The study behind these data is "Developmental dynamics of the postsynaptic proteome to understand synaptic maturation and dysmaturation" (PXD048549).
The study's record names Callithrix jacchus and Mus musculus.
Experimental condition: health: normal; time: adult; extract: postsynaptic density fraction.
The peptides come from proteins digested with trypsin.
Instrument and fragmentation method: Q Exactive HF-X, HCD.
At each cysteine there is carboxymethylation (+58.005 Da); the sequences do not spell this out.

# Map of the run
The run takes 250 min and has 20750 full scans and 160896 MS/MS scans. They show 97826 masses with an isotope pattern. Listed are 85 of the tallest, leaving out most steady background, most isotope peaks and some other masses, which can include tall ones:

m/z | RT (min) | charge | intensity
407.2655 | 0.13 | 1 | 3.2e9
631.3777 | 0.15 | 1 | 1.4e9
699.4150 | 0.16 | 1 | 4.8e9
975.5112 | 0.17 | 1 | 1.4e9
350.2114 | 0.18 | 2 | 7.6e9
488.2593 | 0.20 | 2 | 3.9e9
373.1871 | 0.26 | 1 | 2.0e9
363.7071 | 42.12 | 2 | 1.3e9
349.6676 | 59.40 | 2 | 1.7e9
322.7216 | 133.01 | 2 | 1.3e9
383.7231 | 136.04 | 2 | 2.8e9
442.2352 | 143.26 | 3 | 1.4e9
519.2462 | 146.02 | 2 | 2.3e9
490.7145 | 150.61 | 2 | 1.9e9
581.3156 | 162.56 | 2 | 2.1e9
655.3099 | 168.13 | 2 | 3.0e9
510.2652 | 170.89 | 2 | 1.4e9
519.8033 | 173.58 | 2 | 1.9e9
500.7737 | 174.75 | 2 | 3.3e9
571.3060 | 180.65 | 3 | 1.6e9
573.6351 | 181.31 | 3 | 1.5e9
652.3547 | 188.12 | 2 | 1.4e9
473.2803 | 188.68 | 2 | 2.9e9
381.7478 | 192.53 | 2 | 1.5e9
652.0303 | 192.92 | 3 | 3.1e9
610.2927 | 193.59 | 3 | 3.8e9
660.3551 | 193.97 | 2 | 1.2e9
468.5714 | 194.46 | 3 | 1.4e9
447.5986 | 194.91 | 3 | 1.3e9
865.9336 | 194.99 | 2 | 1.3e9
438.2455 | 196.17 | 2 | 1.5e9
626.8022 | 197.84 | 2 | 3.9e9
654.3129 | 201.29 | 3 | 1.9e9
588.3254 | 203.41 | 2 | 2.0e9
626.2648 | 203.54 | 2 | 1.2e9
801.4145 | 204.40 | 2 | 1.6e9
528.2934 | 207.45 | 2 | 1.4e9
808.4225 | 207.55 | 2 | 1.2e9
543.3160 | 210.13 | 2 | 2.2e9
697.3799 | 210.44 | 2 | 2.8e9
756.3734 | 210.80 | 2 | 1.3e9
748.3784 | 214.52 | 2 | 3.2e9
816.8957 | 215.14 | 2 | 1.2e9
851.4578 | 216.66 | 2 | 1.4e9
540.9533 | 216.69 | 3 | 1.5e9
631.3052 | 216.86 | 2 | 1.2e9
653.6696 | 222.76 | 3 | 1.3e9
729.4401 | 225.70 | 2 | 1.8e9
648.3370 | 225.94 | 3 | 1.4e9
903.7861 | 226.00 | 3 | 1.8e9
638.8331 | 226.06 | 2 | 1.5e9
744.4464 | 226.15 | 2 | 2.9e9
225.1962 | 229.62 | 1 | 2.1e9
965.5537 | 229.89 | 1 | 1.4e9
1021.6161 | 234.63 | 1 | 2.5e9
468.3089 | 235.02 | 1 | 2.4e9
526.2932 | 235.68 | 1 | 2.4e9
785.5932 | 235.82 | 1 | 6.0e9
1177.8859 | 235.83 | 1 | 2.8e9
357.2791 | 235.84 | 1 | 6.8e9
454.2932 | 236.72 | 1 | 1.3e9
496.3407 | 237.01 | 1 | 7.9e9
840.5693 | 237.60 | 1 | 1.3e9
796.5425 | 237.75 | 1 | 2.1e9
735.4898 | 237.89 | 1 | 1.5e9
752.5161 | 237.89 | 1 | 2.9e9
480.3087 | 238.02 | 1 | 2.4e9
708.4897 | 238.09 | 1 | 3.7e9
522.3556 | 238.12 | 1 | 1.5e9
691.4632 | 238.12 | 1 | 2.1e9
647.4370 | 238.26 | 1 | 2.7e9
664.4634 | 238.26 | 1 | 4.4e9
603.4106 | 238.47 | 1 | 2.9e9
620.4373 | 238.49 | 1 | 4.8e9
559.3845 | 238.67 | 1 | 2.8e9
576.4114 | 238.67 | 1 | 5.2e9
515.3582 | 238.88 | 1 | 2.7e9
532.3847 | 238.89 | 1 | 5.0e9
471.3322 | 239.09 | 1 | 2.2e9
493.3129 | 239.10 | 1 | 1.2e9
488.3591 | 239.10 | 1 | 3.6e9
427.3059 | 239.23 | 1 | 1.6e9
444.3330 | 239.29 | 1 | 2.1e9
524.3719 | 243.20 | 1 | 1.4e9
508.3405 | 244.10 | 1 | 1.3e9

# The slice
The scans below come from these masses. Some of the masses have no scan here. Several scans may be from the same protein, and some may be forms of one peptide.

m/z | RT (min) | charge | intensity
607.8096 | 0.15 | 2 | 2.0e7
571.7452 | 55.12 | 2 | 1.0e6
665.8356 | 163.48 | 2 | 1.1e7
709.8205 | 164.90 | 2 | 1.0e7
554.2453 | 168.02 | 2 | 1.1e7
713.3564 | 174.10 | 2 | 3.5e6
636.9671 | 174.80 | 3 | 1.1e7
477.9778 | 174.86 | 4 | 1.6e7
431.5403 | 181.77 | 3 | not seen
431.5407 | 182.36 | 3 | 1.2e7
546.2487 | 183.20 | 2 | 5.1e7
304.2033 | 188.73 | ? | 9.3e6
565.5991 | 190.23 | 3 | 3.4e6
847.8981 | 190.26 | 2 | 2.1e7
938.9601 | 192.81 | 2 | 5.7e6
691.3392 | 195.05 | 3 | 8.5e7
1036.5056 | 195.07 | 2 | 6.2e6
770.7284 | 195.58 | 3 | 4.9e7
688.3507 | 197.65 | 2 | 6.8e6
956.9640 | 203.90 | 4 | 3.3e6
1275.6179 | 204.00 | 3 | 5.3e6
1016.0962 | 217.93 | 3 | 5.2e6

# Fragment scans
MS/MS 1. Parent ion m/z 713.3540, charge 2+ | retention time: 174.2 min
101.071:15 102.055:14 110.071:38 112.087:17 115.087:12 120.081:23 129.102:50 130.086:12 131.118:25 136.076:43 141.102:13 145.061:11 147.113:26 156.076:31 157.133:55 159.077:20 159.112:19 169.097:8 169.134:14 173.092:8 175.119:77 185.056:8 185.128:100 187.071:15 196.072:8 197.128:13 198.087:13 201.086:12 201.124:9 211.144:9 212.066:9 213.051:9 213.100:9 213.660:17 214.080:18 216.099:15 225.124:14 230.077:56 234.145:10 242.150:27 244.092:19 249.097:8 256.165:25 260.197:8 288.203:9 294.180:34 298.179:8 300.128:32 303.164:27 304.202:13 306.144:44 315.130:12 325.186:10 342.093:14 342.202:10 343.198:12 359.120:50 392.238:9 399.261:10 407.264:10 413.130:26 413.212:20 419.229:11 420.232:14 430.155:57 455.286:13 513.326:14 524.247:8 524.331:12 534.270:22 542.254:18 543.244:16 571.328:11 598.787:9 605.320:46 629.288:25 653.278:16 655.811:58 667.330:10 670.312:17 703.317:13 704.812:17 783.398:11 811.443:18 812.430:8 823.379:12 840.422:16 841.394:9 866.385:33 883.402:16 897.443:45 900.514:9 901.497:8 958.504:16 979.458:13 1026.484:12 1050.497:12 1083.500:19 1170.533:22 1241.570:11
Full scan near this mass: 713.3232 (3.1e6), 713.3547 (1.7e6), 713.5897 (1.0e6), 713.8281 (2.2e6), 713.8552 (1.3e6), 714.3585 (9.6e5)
Top hit: LAASGEGGLQELSGH, near certain, 99%
Identified fragments: y1 (156.08) | y2 (213.10) | y3 (300.13) | y4 (413.21) | y5 (542.25) | y6 (670.31) | y7 (783.40) | y8 (840.42) | y9 (897.44) | y10 (1026.48) | y11 (1083.50) | y12 (1170.53) | y13 (1241.57) | b2 (185.13) | b3 (256.17) | b4 (343.20) | y5-18 (524.25) | y6-17 (653.28) | y8-17 (823.38) | b4-18 (325.19) | a2 (157.13) | int. ASG-18 (198.09) | int. ASG (216.10) | int. GEG (244.09) | Imm-Q (101.07) | Imm-E (102.06) | Imm-H (110.07)

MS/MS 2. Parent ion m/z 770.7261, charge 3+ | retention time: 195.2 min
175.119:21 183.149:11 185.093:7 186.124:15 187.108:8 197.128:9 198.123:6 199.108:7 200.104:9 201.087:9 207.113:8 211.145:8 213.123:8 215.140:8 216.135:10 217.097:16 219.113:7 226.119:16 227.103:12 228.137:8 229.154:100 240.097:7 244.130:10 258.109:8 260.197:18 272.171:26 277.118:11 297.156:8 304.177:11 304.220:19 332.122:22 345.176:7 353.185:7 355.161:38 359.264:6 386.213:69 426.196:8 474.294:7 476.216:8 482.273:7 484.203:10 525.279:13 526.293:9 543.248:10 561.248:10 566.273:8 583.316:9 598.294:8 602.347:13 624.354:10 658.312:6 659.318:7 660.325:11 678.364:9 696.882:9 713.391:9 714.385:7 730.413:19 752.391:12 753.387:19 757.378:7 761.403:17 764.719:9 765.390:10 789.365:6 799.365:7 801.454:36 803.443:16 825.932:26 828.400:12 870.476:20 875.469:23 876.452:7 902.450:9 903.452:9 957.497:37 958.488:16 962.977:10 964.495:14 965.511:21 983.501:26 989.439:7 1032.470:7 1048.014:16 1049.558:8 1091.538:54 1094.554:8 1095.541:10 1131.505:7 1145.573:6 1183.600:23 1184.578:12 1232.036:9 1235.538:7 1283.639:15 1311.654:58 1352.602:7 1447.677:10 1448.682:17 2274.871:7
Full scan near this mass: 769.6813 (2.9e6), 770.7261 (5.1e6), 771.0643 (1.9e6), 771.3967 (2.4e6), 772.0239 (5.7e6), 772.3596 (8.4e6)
Top hit: KSESEVEEAAAIIAQRPDNPR, near certain, 99%
Identified fragments: y1 (175.12) | y2 (272.17) | y3 (386.21) | y5 (598.29) | y13^2+ (696.88) | y14^2+ (761.40) | y15^2+ (825.93) | y16^2+ (875.47) | y18^2+ (983.50) | y19^2+ (1048.01) | y20^2+ (1091.54) | b2 (216.14) | b3 (345.18) | b5 (561.25) | b6 (660.33) | b7 (789.37) | b9 (989.44) | b11 (1131.51) | b11^2+ (566.27) | b18^2+ (962.98) | y9-17 (1049.56) | y9-17^2+ (525.28) | y14-18^2+ (752.39) | b2-18 (198.12) | b2-17 (199.11) | b5-18 (543.25) | prec-18^3+ (764.72)

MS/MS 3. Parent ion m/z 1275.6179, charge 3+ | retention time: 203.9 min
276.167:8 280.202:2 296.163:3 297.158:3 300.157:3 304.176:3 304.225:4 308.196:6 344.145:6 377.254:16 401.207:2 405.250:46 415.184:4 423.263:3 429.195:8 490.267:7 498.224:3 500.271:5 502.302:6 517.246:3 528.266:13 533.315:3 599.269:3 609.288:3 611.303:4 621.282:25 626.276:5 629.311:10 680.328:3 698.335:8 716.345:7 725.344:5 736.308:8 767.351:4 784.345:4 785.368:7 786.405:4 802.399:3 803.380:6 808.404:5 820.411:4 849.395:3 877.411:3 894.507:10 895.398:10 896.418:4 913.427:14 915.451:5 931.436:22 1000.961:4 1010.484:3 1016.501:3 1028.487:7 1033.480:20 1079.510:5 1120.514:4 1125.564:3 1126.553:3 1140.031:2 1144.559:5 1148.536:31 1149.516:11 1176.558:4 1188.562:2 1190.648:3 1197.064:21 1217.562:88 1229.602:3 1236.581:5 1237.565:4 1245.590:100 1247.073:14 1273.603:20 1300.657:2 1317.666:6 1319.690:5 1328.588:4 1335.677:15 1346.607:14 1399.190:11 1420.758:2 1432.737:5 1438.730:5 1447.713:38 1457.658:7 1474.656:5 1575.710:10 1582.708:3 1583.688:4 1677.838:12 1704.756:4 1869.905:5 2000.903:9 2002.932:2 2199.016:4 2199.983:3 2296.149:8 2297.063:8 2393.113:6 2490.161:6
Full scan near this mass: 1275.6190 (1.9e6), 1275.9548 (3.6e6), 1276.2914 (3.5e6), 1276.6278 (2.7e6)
Top hit: ALDEVTSSQPPPLPPPPTPAQETQEPSPSLDSEETR, near certain, 99%
Identified fragments: y2 (276.17) | y5 (621.28) | y6 (736.31) | y7 (849.40) | y9 (1033.48) | y9^2+ (517.25) | y10 (1120.51) | y11 (1217.56) | y11^2+ (609.29) | y12 (1346.61) | y13 (1474.66) | y14 (1575.71) | y15 (1704.76) | y18 (2000.90) | y18^2+ (1000.96) | y20 (2199.02) | y21^2+ (1148.54) | y22 (2393.11) | y22^2+ (1197.06) | y23 (2490.16) | y23^2+ (1245.59) | y26^2+ (1399.19) | y27^2+ (1447.71) | b3 (300.16) | b4 (429.20) | b5 (528.27) | b6 (629.31) | b7 (716.35) | b8 (803.38) | b9 (931.44) | b10 (1028.49) | b13 (1335.68) | b14 (1432.74) | y12-18 (1328.59) | y13-17 (1457.66) | y21-17^2+ (1140.03) | y22-17^2+ (1188.56) | y23-18^2+ (1236.58) | b6-18 (611.30) | b7-18 (698.34) | b8-18 (785.37) | b9-18 (913.43) | b10-18 (1010.48) | b13-18 (1317.67) | a5 (500.27) | int. PPT (296.16) | int. PAQ (297.16) | int. PPL (308.20) | int. DEV (344.15) | int. PPPL (405.25) | int. PPPPT (490.27) | int. PPPLP (502.30)

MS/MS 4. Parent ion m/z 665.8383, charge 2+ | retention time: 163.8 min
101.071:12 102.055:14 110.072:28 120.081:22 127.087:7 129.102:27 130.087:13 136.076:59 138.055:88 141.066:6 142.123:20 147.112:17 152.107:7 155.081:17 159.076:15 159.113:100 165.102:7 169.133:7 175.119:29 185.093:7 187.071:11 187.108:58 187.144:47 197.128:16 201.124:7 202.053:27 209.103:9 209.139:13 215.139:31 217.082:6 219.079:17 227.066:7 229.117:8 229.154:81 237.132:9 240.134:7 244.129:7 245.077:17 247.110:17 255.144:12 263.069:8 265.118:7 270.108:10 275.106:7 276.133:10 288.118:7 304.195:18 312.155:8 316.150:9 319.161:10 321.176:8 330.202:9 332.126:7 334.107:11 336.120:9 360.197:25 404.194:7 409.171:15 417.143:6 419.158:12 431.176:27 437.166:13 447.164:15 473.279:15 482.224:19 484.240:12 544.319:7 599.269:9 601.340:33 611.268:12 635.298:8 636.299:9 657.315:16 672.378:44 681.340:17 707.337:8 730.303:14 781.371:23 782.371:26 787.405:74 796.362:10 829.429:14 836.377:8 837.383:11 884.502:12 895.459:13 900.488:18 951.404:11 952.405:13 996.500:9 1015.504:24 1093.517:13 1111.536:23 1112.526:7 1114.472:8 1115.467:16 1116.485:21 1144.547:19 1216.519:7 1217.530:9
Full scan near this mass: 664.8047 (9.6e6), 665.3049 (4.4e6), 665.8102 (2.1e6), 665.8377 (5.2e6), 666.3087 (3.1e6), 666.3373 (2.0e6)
Top hit: SVEDIDAGAIGQR, very likely, 90%
Identified fragments: y1 (175.12) | y3 (360.20) | y4 (473.28) | y5 (544.32) | y6 (601.34) | y7 (672.38) | y8 (787.41) | y9 (900.49) | y10 (1015.50) | y11 (1144.55) | b2 (187.11) | b3 (316.15) | b4 (431.18) | a2 (159.11) | prec-17^2+ (657.32) | Imm-Q (101.07) | Imm-E (102.06)

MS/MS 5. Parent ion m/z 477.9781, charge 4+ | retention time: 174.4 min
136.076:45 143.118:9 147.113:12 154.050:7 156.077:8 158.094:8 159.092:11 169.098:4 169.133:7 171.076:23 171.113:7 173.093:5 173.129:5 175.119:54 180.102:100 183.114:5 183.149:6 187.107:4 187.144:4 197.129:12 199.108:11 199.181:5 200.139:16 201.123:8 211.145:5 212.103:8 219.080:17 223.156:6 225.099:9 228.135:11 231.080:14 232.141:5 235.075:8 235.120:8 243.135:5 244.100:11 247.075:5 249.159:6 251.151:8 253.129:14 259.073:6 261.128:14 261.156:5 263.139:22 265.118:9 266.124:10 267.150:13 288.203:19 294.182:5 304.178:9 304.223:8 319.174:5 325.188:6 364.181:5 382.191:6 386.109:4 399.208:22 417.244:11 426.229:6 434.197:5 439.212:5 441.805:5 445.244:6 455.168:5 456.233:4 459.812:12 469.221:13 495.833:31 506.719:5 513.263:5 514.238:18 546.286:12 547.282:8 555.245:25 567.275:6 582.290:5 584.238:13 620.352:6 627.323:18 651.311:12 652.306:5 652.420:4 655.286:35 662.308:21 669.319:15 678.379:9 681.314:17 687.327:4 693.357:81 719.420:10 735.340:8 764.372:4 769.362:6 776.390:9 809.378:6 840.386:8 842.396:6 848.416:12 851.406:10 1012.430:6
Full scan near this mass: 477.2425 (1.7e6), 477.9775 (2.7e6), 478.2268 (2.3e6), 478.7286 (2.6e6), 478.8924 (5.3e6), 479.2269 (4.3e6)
Top hit: TPNLSSSLPCSHLDSHR, near certain, 99%
Identified fragments: y1 (175.12) | y3 (399.21) | y4 (514.24) | y5 (627.32) | y6 (764.37) | y7 (851.41) | y8 (1012.43) | y8^2+ (506.72) | y9^2+ (555.25) | b2 (199.11) | b4 (426.23) | b5 (513.26) | b7 (687.33) | y1-17 (158.09) | y3-17 (382.19) | b6-18 (582.29) | b7-18 (669.32) | a2 (171.11)

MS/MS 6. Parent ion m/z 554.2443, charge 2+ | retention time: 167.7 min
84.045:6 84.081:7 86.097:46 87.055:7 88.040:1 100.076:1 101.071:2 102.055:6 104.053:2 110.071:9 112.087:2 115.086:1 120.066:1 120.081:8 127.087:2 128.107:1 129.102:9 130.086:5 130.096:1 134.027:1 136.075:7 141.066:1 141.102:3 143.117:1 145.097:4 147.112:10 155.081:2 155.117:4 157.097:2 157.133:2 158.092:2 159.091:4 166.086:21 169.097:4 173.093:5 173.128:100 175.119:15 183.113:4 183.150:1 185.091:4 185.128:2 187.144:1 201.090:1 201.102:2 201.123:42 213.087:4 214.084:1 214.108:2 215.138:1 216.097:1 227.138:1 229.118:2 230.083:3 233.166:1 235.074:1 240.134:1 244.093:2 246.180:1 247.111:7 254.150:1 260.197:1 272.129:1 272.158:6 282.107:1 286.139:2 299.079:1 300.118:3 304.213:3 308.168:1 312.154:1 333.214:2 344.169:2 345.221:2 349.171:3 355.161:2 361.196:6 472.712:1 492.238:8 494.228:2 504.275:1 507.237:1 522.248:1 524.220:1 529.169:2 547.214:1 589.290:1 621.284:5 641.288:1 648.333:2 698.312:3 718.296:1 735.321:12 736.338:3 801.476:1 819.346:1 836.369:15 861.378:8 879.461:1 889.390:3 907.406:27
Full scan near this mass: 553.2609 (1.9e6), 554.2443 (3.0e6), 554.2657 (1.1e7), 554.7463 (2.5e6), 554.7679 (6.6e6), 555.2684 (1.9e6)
Top hit: VM[+15.9949]YGFCSVK, very likely, 90%
Identified fragments: y1 (147.11) | y2 (246.18) | y3 (333.21) | y4 (494.23) | y5 (641.29) | y6 (698.31) | y7 (861.38) | b2 (247.11) | y1-18 (129.10) | y1-17 (130.09) | b2-64 (183.11) | prec-64^2+ (522.25) | Imm-K-17 (84.08) | Imm-M (104.05) | Imm-F (120.08) | Imm-Y (136.08)

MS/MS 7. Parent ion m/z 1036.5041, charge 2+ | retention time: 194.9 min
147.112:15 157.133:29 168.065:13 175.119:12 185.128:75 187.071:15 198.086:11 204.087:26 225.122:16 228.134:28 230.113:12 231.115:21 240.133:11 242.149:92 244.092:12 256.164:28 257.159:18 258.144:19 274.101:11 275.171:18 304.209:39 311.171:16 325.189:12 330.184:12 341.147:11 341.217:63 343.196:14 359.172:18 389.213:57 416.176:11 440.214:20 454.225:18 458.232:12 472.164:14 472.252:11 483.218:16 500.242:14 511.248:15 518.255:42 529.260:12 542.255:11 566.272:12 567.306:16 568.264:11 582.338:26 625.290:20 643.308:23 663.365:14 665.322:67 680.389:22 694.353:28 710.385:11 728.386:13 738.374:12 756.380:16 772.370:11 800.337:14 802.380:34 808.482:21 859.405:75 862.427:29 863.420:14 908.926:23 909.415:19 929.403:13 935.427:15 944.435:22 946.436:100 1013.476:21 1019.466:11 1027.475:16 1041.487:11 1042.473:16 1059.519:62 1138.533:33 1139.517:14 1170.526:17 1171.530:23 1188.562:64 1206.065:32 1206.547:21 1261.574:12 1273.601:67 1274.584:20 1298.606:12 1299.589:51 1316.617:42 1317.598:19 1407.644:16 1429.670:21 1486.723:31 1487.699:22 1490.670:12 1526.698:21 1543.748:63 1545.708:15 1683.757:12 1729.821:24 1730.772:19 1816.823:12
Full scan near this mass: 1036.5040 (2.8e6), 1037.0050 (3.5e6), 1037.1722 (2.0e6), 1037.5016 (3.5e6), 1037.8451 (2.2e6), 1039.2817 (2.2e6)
Relative to scan 1, this peptide measures about 646.30 Da heavier. Shared peaks include scan 1's b2, b3 and b4. Shifted by that mass: scan 1's y1 to 802.38 (y6 here), y2 to 859.41 (y7 here), y3 to 946.44 (y8 here), y4 to 1059.52 (y9 here), y5 to 1188.56 (y10 here).
Top hit: LAASGEGGLQELSGHFENQK, near certain, 99%
Identified fragments: y1 (147.11) | y2 (275.17) | y3 (389.21) | y4 (518.26) | y5 (665.32) | y6 (802.38) | y7 (859.41) | y8 (946.44) | y9 (1059.52) | y10 (1188.56) | y11 (1316.62) | y13 (1486.72) | y14 (1543.75) | y14^2+ (772.37) | y16 (1729.82) | y17 (1816.82) | y17^2+ (908.93) | y18^2+ (944.44) | b2 (185.13) | b3 (256.16) | b4 (343.20) | b6 (529.26) | b8 (643.31) | b9 (756.38) | b11 (1013.48) | y2-18 (257.16) | y2-17 (258.14) | y4-18 (500.24) | y8-17 (929.40) | y10-17 (1171.53) | y11-18 (1298.61) | y11-17 (1299.59) | y18-18^2+ (935.43) | b4-18 (325.19) | b6-18 (511.25) | b7-18 (568.26) | b8-18 (625.29) | b9-18 (738.37) | a2 (157.13) | a9 (728.39) | int. GE (187.07) | int. GGL (228.13) | int. AAS (230.11) | int. LQ (242.15) | int. EN (244.09) | int. SGE (274.10)

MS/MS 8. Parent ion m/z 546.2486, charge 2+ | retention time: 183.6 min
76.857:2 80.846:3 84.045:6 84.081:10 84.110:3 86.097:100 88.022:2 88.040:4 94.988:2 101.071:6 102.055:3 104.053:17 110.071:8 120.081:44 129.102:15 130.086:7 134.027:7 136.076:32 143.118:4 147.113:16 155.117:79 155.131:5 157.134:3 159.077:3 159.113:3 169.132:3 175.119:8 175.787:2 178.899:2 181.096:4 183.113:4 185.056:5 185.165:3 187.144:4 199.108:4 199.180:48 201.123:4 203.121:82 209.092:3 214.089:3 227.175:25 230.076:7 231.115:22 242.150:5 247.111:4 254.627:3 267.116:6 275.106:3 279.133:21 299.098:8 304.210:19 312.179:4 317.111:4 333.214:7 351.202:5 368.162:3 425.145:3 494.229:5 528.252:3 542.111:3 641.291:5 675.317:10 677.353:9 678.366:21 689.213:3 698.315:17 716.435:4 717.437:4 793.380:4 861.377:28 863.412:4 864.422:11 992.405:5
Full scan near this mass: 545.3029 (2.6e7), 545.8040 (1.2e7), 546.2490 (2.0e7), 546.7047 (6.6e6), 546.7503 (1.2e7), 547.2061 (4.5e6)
Relative to scan 6, this peptide measures about 15.99 Da lighter. Recurring here: scan 6's y1, y3, y4, y5, y6 and y7. Shifted by that mass: that scan's b2 to 231.12.
Top hit: VMYGFCSVK, near certain, 99%
Identified fragments: y1 (147.11) | y3 (333.21) | y4 (494.23) | y5 (641.29) | y6 (698.32) | y7 (861.38) | y8 (992.41) | b2 (231.12) | y1-18 (129.10) | y1-17 (130.09) | a2 (203.12) | int. YGF (368.16) | Imm-K-17 (84.08) | Imm-M (104.05) | Imm-F (120.08) | Imm-Y (136.08)

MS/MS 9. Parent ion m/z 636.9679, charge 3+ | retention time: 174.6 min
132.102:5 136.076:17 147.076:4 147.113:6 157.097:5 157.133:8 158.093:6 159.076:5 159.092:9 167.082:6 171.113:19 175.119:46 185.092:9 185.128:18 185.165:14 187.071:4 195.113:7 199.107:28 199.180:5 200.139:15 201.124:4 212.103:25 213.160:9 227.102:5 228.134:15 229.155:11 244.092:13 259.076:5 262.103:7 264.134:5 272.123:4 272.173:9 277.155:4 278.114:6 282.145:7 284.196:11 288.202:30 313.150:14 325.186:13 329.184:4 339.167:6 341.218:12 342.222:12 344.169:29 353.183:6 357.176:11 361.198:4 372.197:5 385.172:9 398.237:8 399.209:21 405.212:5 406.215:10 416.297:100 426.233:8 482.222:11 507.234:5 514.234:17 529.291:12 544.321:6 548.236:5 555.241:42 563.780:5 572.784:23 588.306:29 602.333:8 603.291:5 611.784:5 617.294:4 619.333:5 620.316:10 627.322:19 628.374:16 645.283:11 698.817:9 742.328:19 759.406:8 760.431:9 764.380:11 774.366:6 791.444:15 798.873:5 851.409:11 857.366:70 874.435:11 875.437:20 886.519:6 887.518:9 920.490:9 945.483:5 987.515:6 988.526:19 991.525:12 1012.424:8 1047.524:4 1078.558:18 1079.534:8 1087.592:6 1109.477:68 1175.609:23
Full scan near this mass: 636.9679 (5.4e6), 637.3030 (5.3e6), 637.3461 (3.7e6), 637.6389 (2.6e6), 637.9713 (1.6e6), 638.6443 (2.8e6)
Same neutral mass as scan 5, in a different charge state and at about the same time. Recurring here: that scan's y1, y3, y4, y5, y6, y7, y8 and y9^2+.
Top hit: TPNLSSSLPCSHLDSHR, near certain, 99%
Identified fragments: y1 (175.12) | y3 (399.21) | y4 (514.23) | y5 (627.32) | y6 (764.38) | y7 (851.41) | y8 (1012.42) | y9 (1109.48) | y9^2+ (555.24) | y10^2+ (611.78) | y12^2+ (698.82) | y13^2+ (742.33) | y14^2+ (798.87) | b2 (199.11) | b3 (313.15) | b4 (426.23) | y1-17 (158.09) | a2 (171.11) | a4 (398.24) | int. SSS-18 (244.09) | int. SSS (262.10) | int. PNL (325.19)

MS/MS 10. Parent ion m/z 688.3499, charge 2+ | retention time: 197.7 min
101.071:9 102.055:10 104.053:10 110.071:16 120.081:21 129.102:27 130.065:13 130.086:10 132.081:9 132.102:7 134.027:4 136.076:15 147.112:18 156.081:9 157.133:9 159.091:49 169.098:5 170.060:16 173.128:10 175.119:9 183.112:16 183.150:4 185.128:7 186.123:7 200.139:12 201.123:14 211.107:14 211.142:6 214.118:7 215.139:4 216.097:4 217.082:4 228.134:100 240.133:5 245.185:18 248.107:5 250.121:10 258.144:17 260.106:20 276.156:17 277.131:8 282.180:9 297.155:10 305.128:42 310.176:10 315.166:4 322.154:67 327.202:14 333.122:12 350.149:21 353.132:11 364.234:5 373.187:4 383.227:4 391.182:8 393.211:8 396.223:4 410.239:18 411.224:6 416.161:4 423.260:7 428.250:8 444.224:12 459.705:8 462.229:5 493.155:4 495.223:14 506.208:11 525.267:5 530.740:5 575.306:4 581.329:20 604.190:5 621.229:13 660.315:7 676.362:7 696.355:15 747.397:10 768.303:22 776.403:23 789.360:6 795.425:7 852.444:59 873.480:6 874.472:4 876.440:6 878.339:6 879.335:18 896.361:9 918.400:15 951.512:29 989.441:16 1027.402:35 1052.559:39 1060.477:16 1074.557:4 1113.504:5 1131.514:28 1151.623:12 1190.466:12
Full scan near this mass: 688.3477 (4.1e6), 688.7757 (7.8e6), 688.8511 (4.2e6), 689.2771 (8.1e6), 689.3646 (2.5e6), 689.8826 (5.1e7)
Against scan 2, the neutral mass is about 934.47 Da lighter. Recurring here: scan 2's b6, b7, b9 and b11.
Top hit: KSESEVEEAAAII, very likely, 85%
Identified fragments: y1 (132.10) | y2 (245.19) | b6 (660.32) | b7 (789.36) | b8 (918.40) | b8^2+ (459.71) | b9 (989.44) | b9^2+ (495.22) | b10 (1060.48) | b10^2+ (530.74) | b11 (1131.51) | b11-18 (1113.50) | Imm-E (102.06)

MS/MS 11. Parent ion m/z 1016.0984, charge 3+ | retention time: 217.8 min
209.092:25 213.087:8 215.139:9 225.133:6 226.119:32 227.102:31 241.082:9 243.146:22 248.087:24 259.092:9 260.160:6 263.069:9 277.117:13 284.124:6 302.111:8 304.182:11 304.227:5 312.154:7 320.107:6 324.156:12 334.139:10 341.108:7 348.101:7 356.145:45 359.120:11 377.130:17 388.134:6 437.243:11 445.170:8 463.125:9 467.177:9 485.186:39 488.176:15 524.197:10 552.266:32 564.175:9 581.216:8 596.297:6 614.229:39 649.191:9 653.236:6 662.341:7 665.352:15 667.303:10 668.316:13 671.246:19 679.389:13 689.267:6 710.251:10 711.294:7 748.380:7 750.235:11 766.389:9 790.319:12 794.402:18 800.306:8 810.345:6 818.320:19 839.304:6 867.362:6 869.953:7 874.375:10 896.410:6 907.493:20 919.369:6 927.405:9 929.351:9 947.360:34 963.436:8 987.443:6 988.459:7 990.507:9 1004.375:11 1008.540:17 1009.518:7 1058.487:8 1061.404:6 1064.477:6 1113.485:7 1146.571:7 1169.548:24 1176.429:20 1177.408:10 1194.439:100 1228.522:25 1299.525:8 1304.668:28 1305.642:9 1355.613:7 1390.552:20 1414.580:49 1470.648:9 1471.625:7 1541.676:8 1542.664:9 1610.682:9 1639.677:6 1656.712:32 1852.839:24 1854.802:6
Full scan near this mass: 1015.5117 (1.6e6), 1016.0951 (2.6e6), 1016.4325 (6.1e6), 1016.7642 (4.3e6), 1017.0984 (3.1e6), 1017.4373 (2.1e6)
Top hit: NKPPEIDITCWDADPVPEEEEGFEGGD, near certain, 99%
Identified fragments: y3 (248.09) | y4 (377.13) | y5 (524.20) | y6 (581.22) | y7 (710.25) | y8 (839.30) | y11 (1194.44) | y13 (1390.55) | b2 (243.15) | b4 (437.24) | b6 (679.39) | b7 (794.40) | b8 (907.49) | b9 (1008.54) | b10 (1169.55) | b11 (1355.61) | b12 (1470.65) | b13 (1541.68) | b14 (1656.71) | b16 (1852.84) | y4-18 (359.12) | y11-18 (1176.43) | b2-18 (225.13) | b2-17 (226.12) | b6-17 (662.34) | b9-18 (990.51) | b14-17 (1639.68) | int. ADP (284.12) | int. DPV (312.15) | int. PPE (324.16) | int. EGF (334.14) | int. PEE (356.15) | int. EEE (388.13) | int. CWD (463.13) | int. PEEE (485.19) | int. WDAD (488.18) | int. PPEID (552.27) | int. TCWD (564.18) | int. PEEEE (614.23) | int. PPEIDI (665.35) | int. PEEEEG (671.25)

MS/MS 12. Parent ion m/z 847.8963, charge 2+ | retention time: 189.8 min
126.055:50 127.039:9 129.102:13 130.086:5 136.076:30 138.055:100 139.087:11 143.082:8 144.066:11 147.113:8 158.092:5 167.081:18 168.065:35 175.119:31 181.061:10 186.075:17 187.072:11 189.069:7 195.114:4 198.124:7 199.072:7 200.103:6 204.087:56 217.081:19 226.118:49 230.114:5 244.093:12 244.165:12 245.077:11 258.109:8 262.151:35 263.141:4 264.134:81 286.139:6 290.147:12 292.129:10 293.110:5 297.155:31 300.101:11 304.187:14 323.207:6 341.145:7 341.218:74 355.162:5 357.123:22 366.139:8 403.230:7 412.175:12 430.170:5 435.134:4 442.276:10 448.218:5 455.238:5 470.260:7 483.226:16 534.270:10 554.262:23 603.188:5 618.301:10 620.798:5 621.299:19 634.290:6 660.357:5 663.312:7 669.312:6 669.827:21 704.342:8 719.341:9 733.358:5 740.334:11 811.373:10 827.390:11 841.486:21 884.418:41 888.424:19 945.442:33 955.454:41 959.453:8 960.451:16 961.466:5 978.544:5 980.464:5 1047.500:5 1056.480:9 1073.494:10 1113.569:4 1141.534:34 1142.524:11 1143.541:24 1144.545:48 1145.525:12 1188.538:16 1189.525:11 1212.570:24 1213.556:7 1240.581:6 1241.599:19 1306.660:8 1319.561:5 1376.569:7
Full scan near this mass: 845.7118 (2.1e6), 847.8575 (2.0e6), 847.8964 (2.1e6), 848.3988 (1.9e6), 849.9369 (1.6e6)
Top hit: AADPQAWAGPMEEPPK, near certain, 99%
Identified fragments: y1 (147.11) | y2 (244.17) | y3 (341.22) | y4 (470.26) | y7 (827.39) | y8 (884.42) | y9 (955.45) | y10 (1141.53) | y11 (1212.57) | y13^2+ (719.34) | b2 (143.08) | b3 (258.11) | b4 (355.16) | b5 (483.23) | b6 (554.26) | b7 (740.33) | b8 (811.37) | y1-18 (129.10) | y1-17 (130.09) | y3-18 (323.21) | a3 (230.11) | int. AGP (226.12) | int. PQA (297.16) | int. DPQ (341.15)
Probably co-isolated: EGMGMDQGPQEMIDR, charge 2, m/z 847.36; its peaks: y1 (175.12) | b2 (187.07) | y2 (290.15) | y3 (403.23) | y4 (534.27) | y5 (663.31) | y7 (888.42) | y8 (945.44) | y10 (1188.54)

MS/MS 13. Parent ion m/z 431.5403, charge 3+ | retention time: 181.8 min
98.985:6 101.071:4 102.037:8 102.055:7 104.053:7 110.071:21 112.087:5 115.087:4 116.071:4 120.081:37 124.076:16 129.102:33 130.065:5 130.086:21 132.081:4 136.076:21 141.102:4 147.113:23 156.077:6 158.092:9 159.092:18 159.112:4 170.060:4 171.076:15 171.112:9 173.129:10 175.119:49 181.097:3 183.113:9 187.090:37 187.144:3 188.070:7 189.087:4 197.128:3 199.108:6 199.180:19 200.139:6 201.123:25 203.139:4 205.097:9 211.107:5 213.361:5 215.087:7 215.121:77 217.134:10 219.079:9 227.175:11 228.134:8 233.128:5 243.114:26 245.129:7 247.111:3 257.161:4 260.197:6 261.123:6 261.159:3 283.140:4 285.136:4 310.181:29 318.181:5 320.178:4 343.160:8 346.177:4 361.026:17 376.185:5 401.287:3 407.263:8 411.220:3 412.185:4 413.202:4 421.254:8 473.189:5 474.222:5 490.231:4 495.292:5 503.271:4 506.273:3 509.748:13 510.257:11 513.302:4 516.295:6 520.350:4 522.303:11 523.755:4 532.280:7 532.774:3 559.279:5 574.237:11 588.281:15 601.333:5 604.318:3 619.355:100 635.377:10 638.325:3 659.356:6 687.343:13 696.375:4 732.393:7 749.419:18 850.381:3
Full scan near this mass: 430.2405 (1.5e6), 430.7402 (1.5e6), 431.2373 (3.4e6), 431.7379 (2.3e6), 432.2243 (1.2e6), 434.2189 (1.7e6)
Top hit: TPFPYITCHR, near certain, 98%
Identified fragments: y1 (175.12) | y3 (473.19) | y4 (574.24) | y6 (850.38) | y7^2+ (474.22) | b2 (199.11) | b3 (346.18) | y1-17 (158.09) | b2-18 (181.10) | b5-18 (588.28) | a2 (171.11) | a3 (318.18) | Imm-H (110.07) | Imm-R-17 (112.09) | Imm-F (120.08) | Imm-Y (136.08)

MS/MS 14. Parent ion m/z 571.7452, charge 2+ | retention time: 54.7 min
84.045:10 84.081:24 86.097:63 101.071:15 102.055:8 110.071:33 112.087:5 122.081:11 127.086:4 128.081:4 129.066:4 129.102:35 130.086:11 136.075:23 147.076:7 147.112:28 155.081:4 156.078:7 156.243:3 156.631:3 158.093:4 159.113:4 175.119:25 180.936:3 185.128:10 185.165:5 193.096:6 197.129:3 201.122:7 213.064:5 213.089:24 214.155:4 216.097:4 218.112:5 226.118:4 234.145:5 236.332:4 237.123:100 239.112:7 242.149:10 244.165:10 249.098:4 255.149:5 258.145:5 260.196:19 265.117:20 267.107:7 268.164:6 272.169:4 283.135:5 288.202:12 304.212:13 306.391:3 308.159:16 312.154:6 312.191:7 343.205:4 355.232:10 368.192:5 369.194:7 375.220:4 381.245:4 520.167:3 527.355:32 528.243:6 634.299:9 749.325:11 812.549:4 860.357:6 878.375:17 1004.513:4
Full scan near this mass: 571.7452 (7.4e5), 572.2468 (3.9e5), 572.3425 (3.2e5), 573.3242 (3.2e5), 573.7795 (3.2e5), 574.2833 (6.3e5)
Top hit: TYEDGSDDLK, near certain, 99%
Identified fragments: y1 (147.11) | y2 (260.20) | y3 (375.22) | y6 (634.30) | y7 (749.33) | y8 (878.38) | b2 (265.12) | y1-18 (129.10) | y1-17 (130.09) | y8-18 (860.36) | a2 (237.12) | Imm-E-18 (84.05) | Imm-K-17 (84.08) | Imm-L/I (86.10) | Imm-E (102.06) | Imm-Y (136.08)

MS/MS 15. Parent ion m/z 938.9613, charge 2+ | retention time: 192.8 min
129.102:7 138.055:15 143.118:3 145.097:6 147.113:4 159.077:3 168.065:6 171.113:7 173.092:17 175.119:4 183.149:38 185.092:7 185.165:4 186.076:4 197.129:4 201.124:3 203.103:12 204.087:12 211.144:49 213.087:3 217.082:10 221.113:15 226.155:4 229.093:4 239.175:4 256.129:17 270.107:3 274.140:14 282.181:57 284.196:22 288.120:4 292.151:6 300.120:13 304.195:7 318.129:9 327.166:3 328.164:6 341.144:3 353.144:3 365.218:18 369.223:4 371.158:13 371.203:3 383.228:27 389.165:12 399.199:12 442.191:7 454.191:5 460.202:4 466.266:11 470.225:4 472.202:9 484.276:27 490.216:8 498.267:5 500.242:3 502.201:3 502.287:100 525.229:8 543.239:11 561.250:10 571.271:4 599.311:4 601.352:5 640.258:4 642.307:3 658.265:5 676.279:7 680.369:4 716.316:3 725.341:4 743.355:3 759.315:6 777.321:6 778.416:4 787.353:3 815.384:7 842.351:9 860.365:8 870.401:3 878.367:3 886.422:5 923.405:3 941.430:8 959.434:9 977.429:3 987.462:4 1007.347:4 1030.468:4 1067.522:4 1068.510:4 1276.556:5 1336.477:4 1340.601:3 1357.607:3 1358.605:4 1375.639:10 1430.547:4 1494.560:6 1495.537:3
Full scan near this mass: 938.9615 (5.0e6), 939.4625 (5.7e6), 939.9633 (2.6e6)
Top hit: TDTATADTTVANNVPLATT, near certain, 99%
Identified fragments: y2 (221.11) | y3 (292.15) | y5 (502.29) | y6 (601.35) | b2 (217.08) | b3 (318.13) | b4 (389.17) | b5 (490.22) | b6 (561.25) | b7 (676.28) | b8 (777.32) | b9 (878.37) | b10 (977.43) | b13 (1276.56) | b14 (1375.64) | y2-18 (203.10) | y3-18 (274.14) | y5-18 (484.28) | b3-18 (300.12) | b4-18 (371.16) | b5-18 (472.20) | b6-18 (543.24) | b7-18 (658.27) | b8-18 (759.32) | b9-18 (860.37) | b10-18 (959.43) | b11-18 (1030.47) | b14-18 (1357.61) | b14-17 (1358.61) | int. DTA-18 (270.11) | int. PLA (282.18) | int. DTA (288.12) | int. PLAT (383.23) | int. VANN (399.20)

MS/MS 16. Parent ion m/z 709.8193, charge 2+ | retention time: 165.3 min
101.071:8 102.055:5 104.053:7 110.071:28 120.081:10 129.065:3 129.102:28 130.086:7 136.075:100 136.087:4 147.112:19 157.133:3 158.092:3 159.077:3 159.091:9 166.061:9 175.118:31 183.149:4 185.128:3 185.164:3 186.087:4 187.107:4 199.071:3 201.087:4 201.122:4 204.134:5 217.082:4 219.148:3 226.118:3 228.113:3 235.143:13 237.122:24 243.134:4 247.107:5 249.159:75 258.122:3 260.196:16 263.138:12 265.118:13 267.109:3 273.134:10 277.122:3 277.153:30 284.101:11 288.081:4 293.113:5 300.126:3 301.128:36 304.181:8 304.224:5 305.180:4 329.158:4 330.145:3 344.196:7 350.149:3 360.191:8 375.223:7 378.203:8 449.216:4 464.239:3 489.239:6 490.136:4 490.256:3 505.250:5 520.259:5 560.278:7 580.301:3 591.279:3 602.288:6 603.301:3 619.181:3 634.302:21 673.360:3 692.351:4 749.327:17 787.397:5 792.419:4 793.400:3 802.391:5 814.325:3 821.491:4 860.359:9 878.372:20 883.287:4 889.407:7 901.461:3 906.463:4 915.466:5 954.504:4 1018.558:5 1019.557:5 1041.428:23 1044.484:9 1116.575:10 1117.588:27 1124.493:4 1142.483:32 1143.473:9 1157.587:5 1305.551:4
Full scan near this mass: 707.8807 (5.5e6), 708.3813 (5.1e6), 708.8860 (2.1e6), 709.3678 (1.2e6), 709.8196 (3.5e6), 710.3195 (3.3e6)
Against scan 14, this peptide measures about 276.15 Da heavier. Shared peaks include scan 14's y1, y2, y3, y6, y7 and y8.
Top hit: LYTYEDGSDDLK, near certain, 99%
Identified fragments: y1 (147.11) | y2 (260.20) | y3 (375.22) | y4 (490.26) | y6 (634.30) | y7 (749.33) | y8 (878.37) | y9 (1041.43) | y10 (1142.48) | y11 (1305.55) | b2 (277.15) | b3 (378.20) | y1-18 (129.10) | y1-17 (130.09) | y8-18 (860.36) | b3-18 (360.19) | a2 (249.16) | int. YT-28 (237.12) | int. YT-18 (247.11) | int. YT (265.12) | int. YE (293.11) | Imm-E (102.06) | Imm-Y (136.08)

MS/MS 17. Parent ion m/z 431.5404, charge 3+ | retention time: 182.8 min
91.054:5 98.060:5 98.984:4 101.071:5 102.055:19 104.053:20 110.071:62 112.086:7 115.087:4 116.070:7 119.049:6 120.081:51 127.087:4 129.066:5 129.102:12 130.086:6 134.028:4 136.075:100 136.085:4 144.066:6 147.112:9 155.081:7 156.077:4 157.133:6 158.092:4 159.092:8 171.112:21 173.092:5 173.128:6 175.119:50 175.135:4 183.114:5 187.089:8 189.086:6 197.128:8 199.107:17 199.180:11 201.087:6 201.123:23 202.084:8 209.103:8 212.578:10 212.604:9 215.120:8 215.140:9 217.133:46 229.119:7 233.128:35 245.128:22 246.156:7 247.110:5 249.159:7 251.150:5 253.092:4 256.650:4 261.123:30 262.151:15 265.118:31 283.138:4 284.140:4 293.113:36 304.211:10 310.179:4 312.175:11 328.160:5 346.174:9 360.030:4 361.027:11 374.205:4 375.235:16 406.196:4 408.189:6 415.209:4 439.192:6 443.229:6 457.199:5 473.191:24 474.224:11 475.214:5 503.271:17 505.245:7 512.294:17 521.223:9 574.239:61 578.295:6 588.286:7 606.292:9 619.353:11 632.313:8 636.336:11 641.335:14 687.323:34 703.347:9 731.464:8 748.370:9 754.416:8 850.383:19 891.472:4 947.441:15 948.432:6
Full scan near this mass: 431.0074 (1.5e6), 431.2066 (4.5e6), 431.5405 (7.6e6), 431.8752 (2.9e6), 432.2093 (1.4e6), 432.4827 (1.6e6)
The same precursor as scan 13. Shared peaks include scan 13's b2, b3, y1, y3, y4, y6 and y7^2+.
Top hit: TPFPYITCHR, near certain, 99%
Identified fragments: y1 (175.12) | y2 (312.18) | y3 (473.19) | y4 (574.24) | y5 (687.32) | y6 (850.38) | y7 (947.44) | y7^2+ (474.22) | b2 (199.11) | b3 (346.17) | b4 (443.23) | b5 (606.29) | y1-17 (158.09) | b5-18 (588.29) | a2 (171.11) | a5 (578.30) | int. PYI (374.21) | int. FPY (408.19) | int. PFPY (505.25) | Imm-H (110.07) | Imm-R-17 (112.09) | Imm-F (120.08) | Imm-Y (136.08)

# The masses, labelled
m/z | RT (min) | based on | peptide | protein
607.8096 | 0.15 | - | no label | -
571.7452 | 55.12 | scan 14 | TYEDGSDDLK | DBN1
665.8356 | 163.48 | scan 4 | SVEDIDAGAIGQR | DBN1
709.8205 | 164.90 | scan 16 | LYTYEDGSDDLK | DBN1
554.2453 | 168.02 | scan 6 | VM[+15.9949]YGFCSVK | DBN1
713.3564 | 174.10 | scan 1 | LAASGEGGLQELSGH | DBN1
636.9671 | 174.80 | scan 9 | TPNLSSSLPCSHLDSHR | DBN1
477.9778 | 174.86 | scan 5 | TPNLSSSLPCSHLDSHR | DBN1
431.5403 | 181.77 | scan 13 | TPFPYITCHR | DBN1
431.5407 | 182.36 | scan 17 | TPFPYITCHR | DBN1
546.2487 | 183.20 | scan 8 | VMYGFCSVK | DBN1
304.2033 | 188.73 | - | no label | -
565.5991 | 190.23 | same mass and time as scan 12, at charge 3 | AADPQAWAGPMEEPPK | DBN1
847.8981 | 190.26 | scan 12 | AADPQAWAGPMEEPPK | DBN1
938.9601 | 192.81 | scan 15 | TDTATADTTVANNVPLATT | DBN1
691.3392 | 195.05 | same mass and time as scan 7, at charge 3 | LAASGEGGLQELSGHFENQK | DBN1
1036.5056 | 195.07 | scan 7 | LAASGEGGLQELSGHFENQK | DBN1
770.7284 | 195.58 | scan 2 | KSESEVEEAAAIIAQRPDNPR | DBN1
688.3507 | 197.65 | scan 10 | KSESEVEEAAAII | DBN1
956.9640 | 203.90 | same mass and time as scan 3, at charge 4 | ALDEVTSSQPPPLPPPPTPAQETQEPSPSLDSEETR | DBN1
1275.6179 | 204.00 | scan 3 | ALDEVTSSQPPPLPPPPTPAQETQEPSPSLDSEETR | DBN1
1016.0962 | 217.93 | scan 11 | NKPPEIDITCWDADPVPEEEEGFEGGD | DBN1

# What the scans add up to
- Scans 1, 2, 3, 4, 5, 6, 7, 8, 9, 10, 11, 12, 13, 14, 15, 16 and 17: 14 peptides of Drebrin (DBN1, F7EHJ6). These scans cover residues 31-71, 120-132, 271-291, 346-372, 401-452, 501-519 and 670-696 of its 696 residues.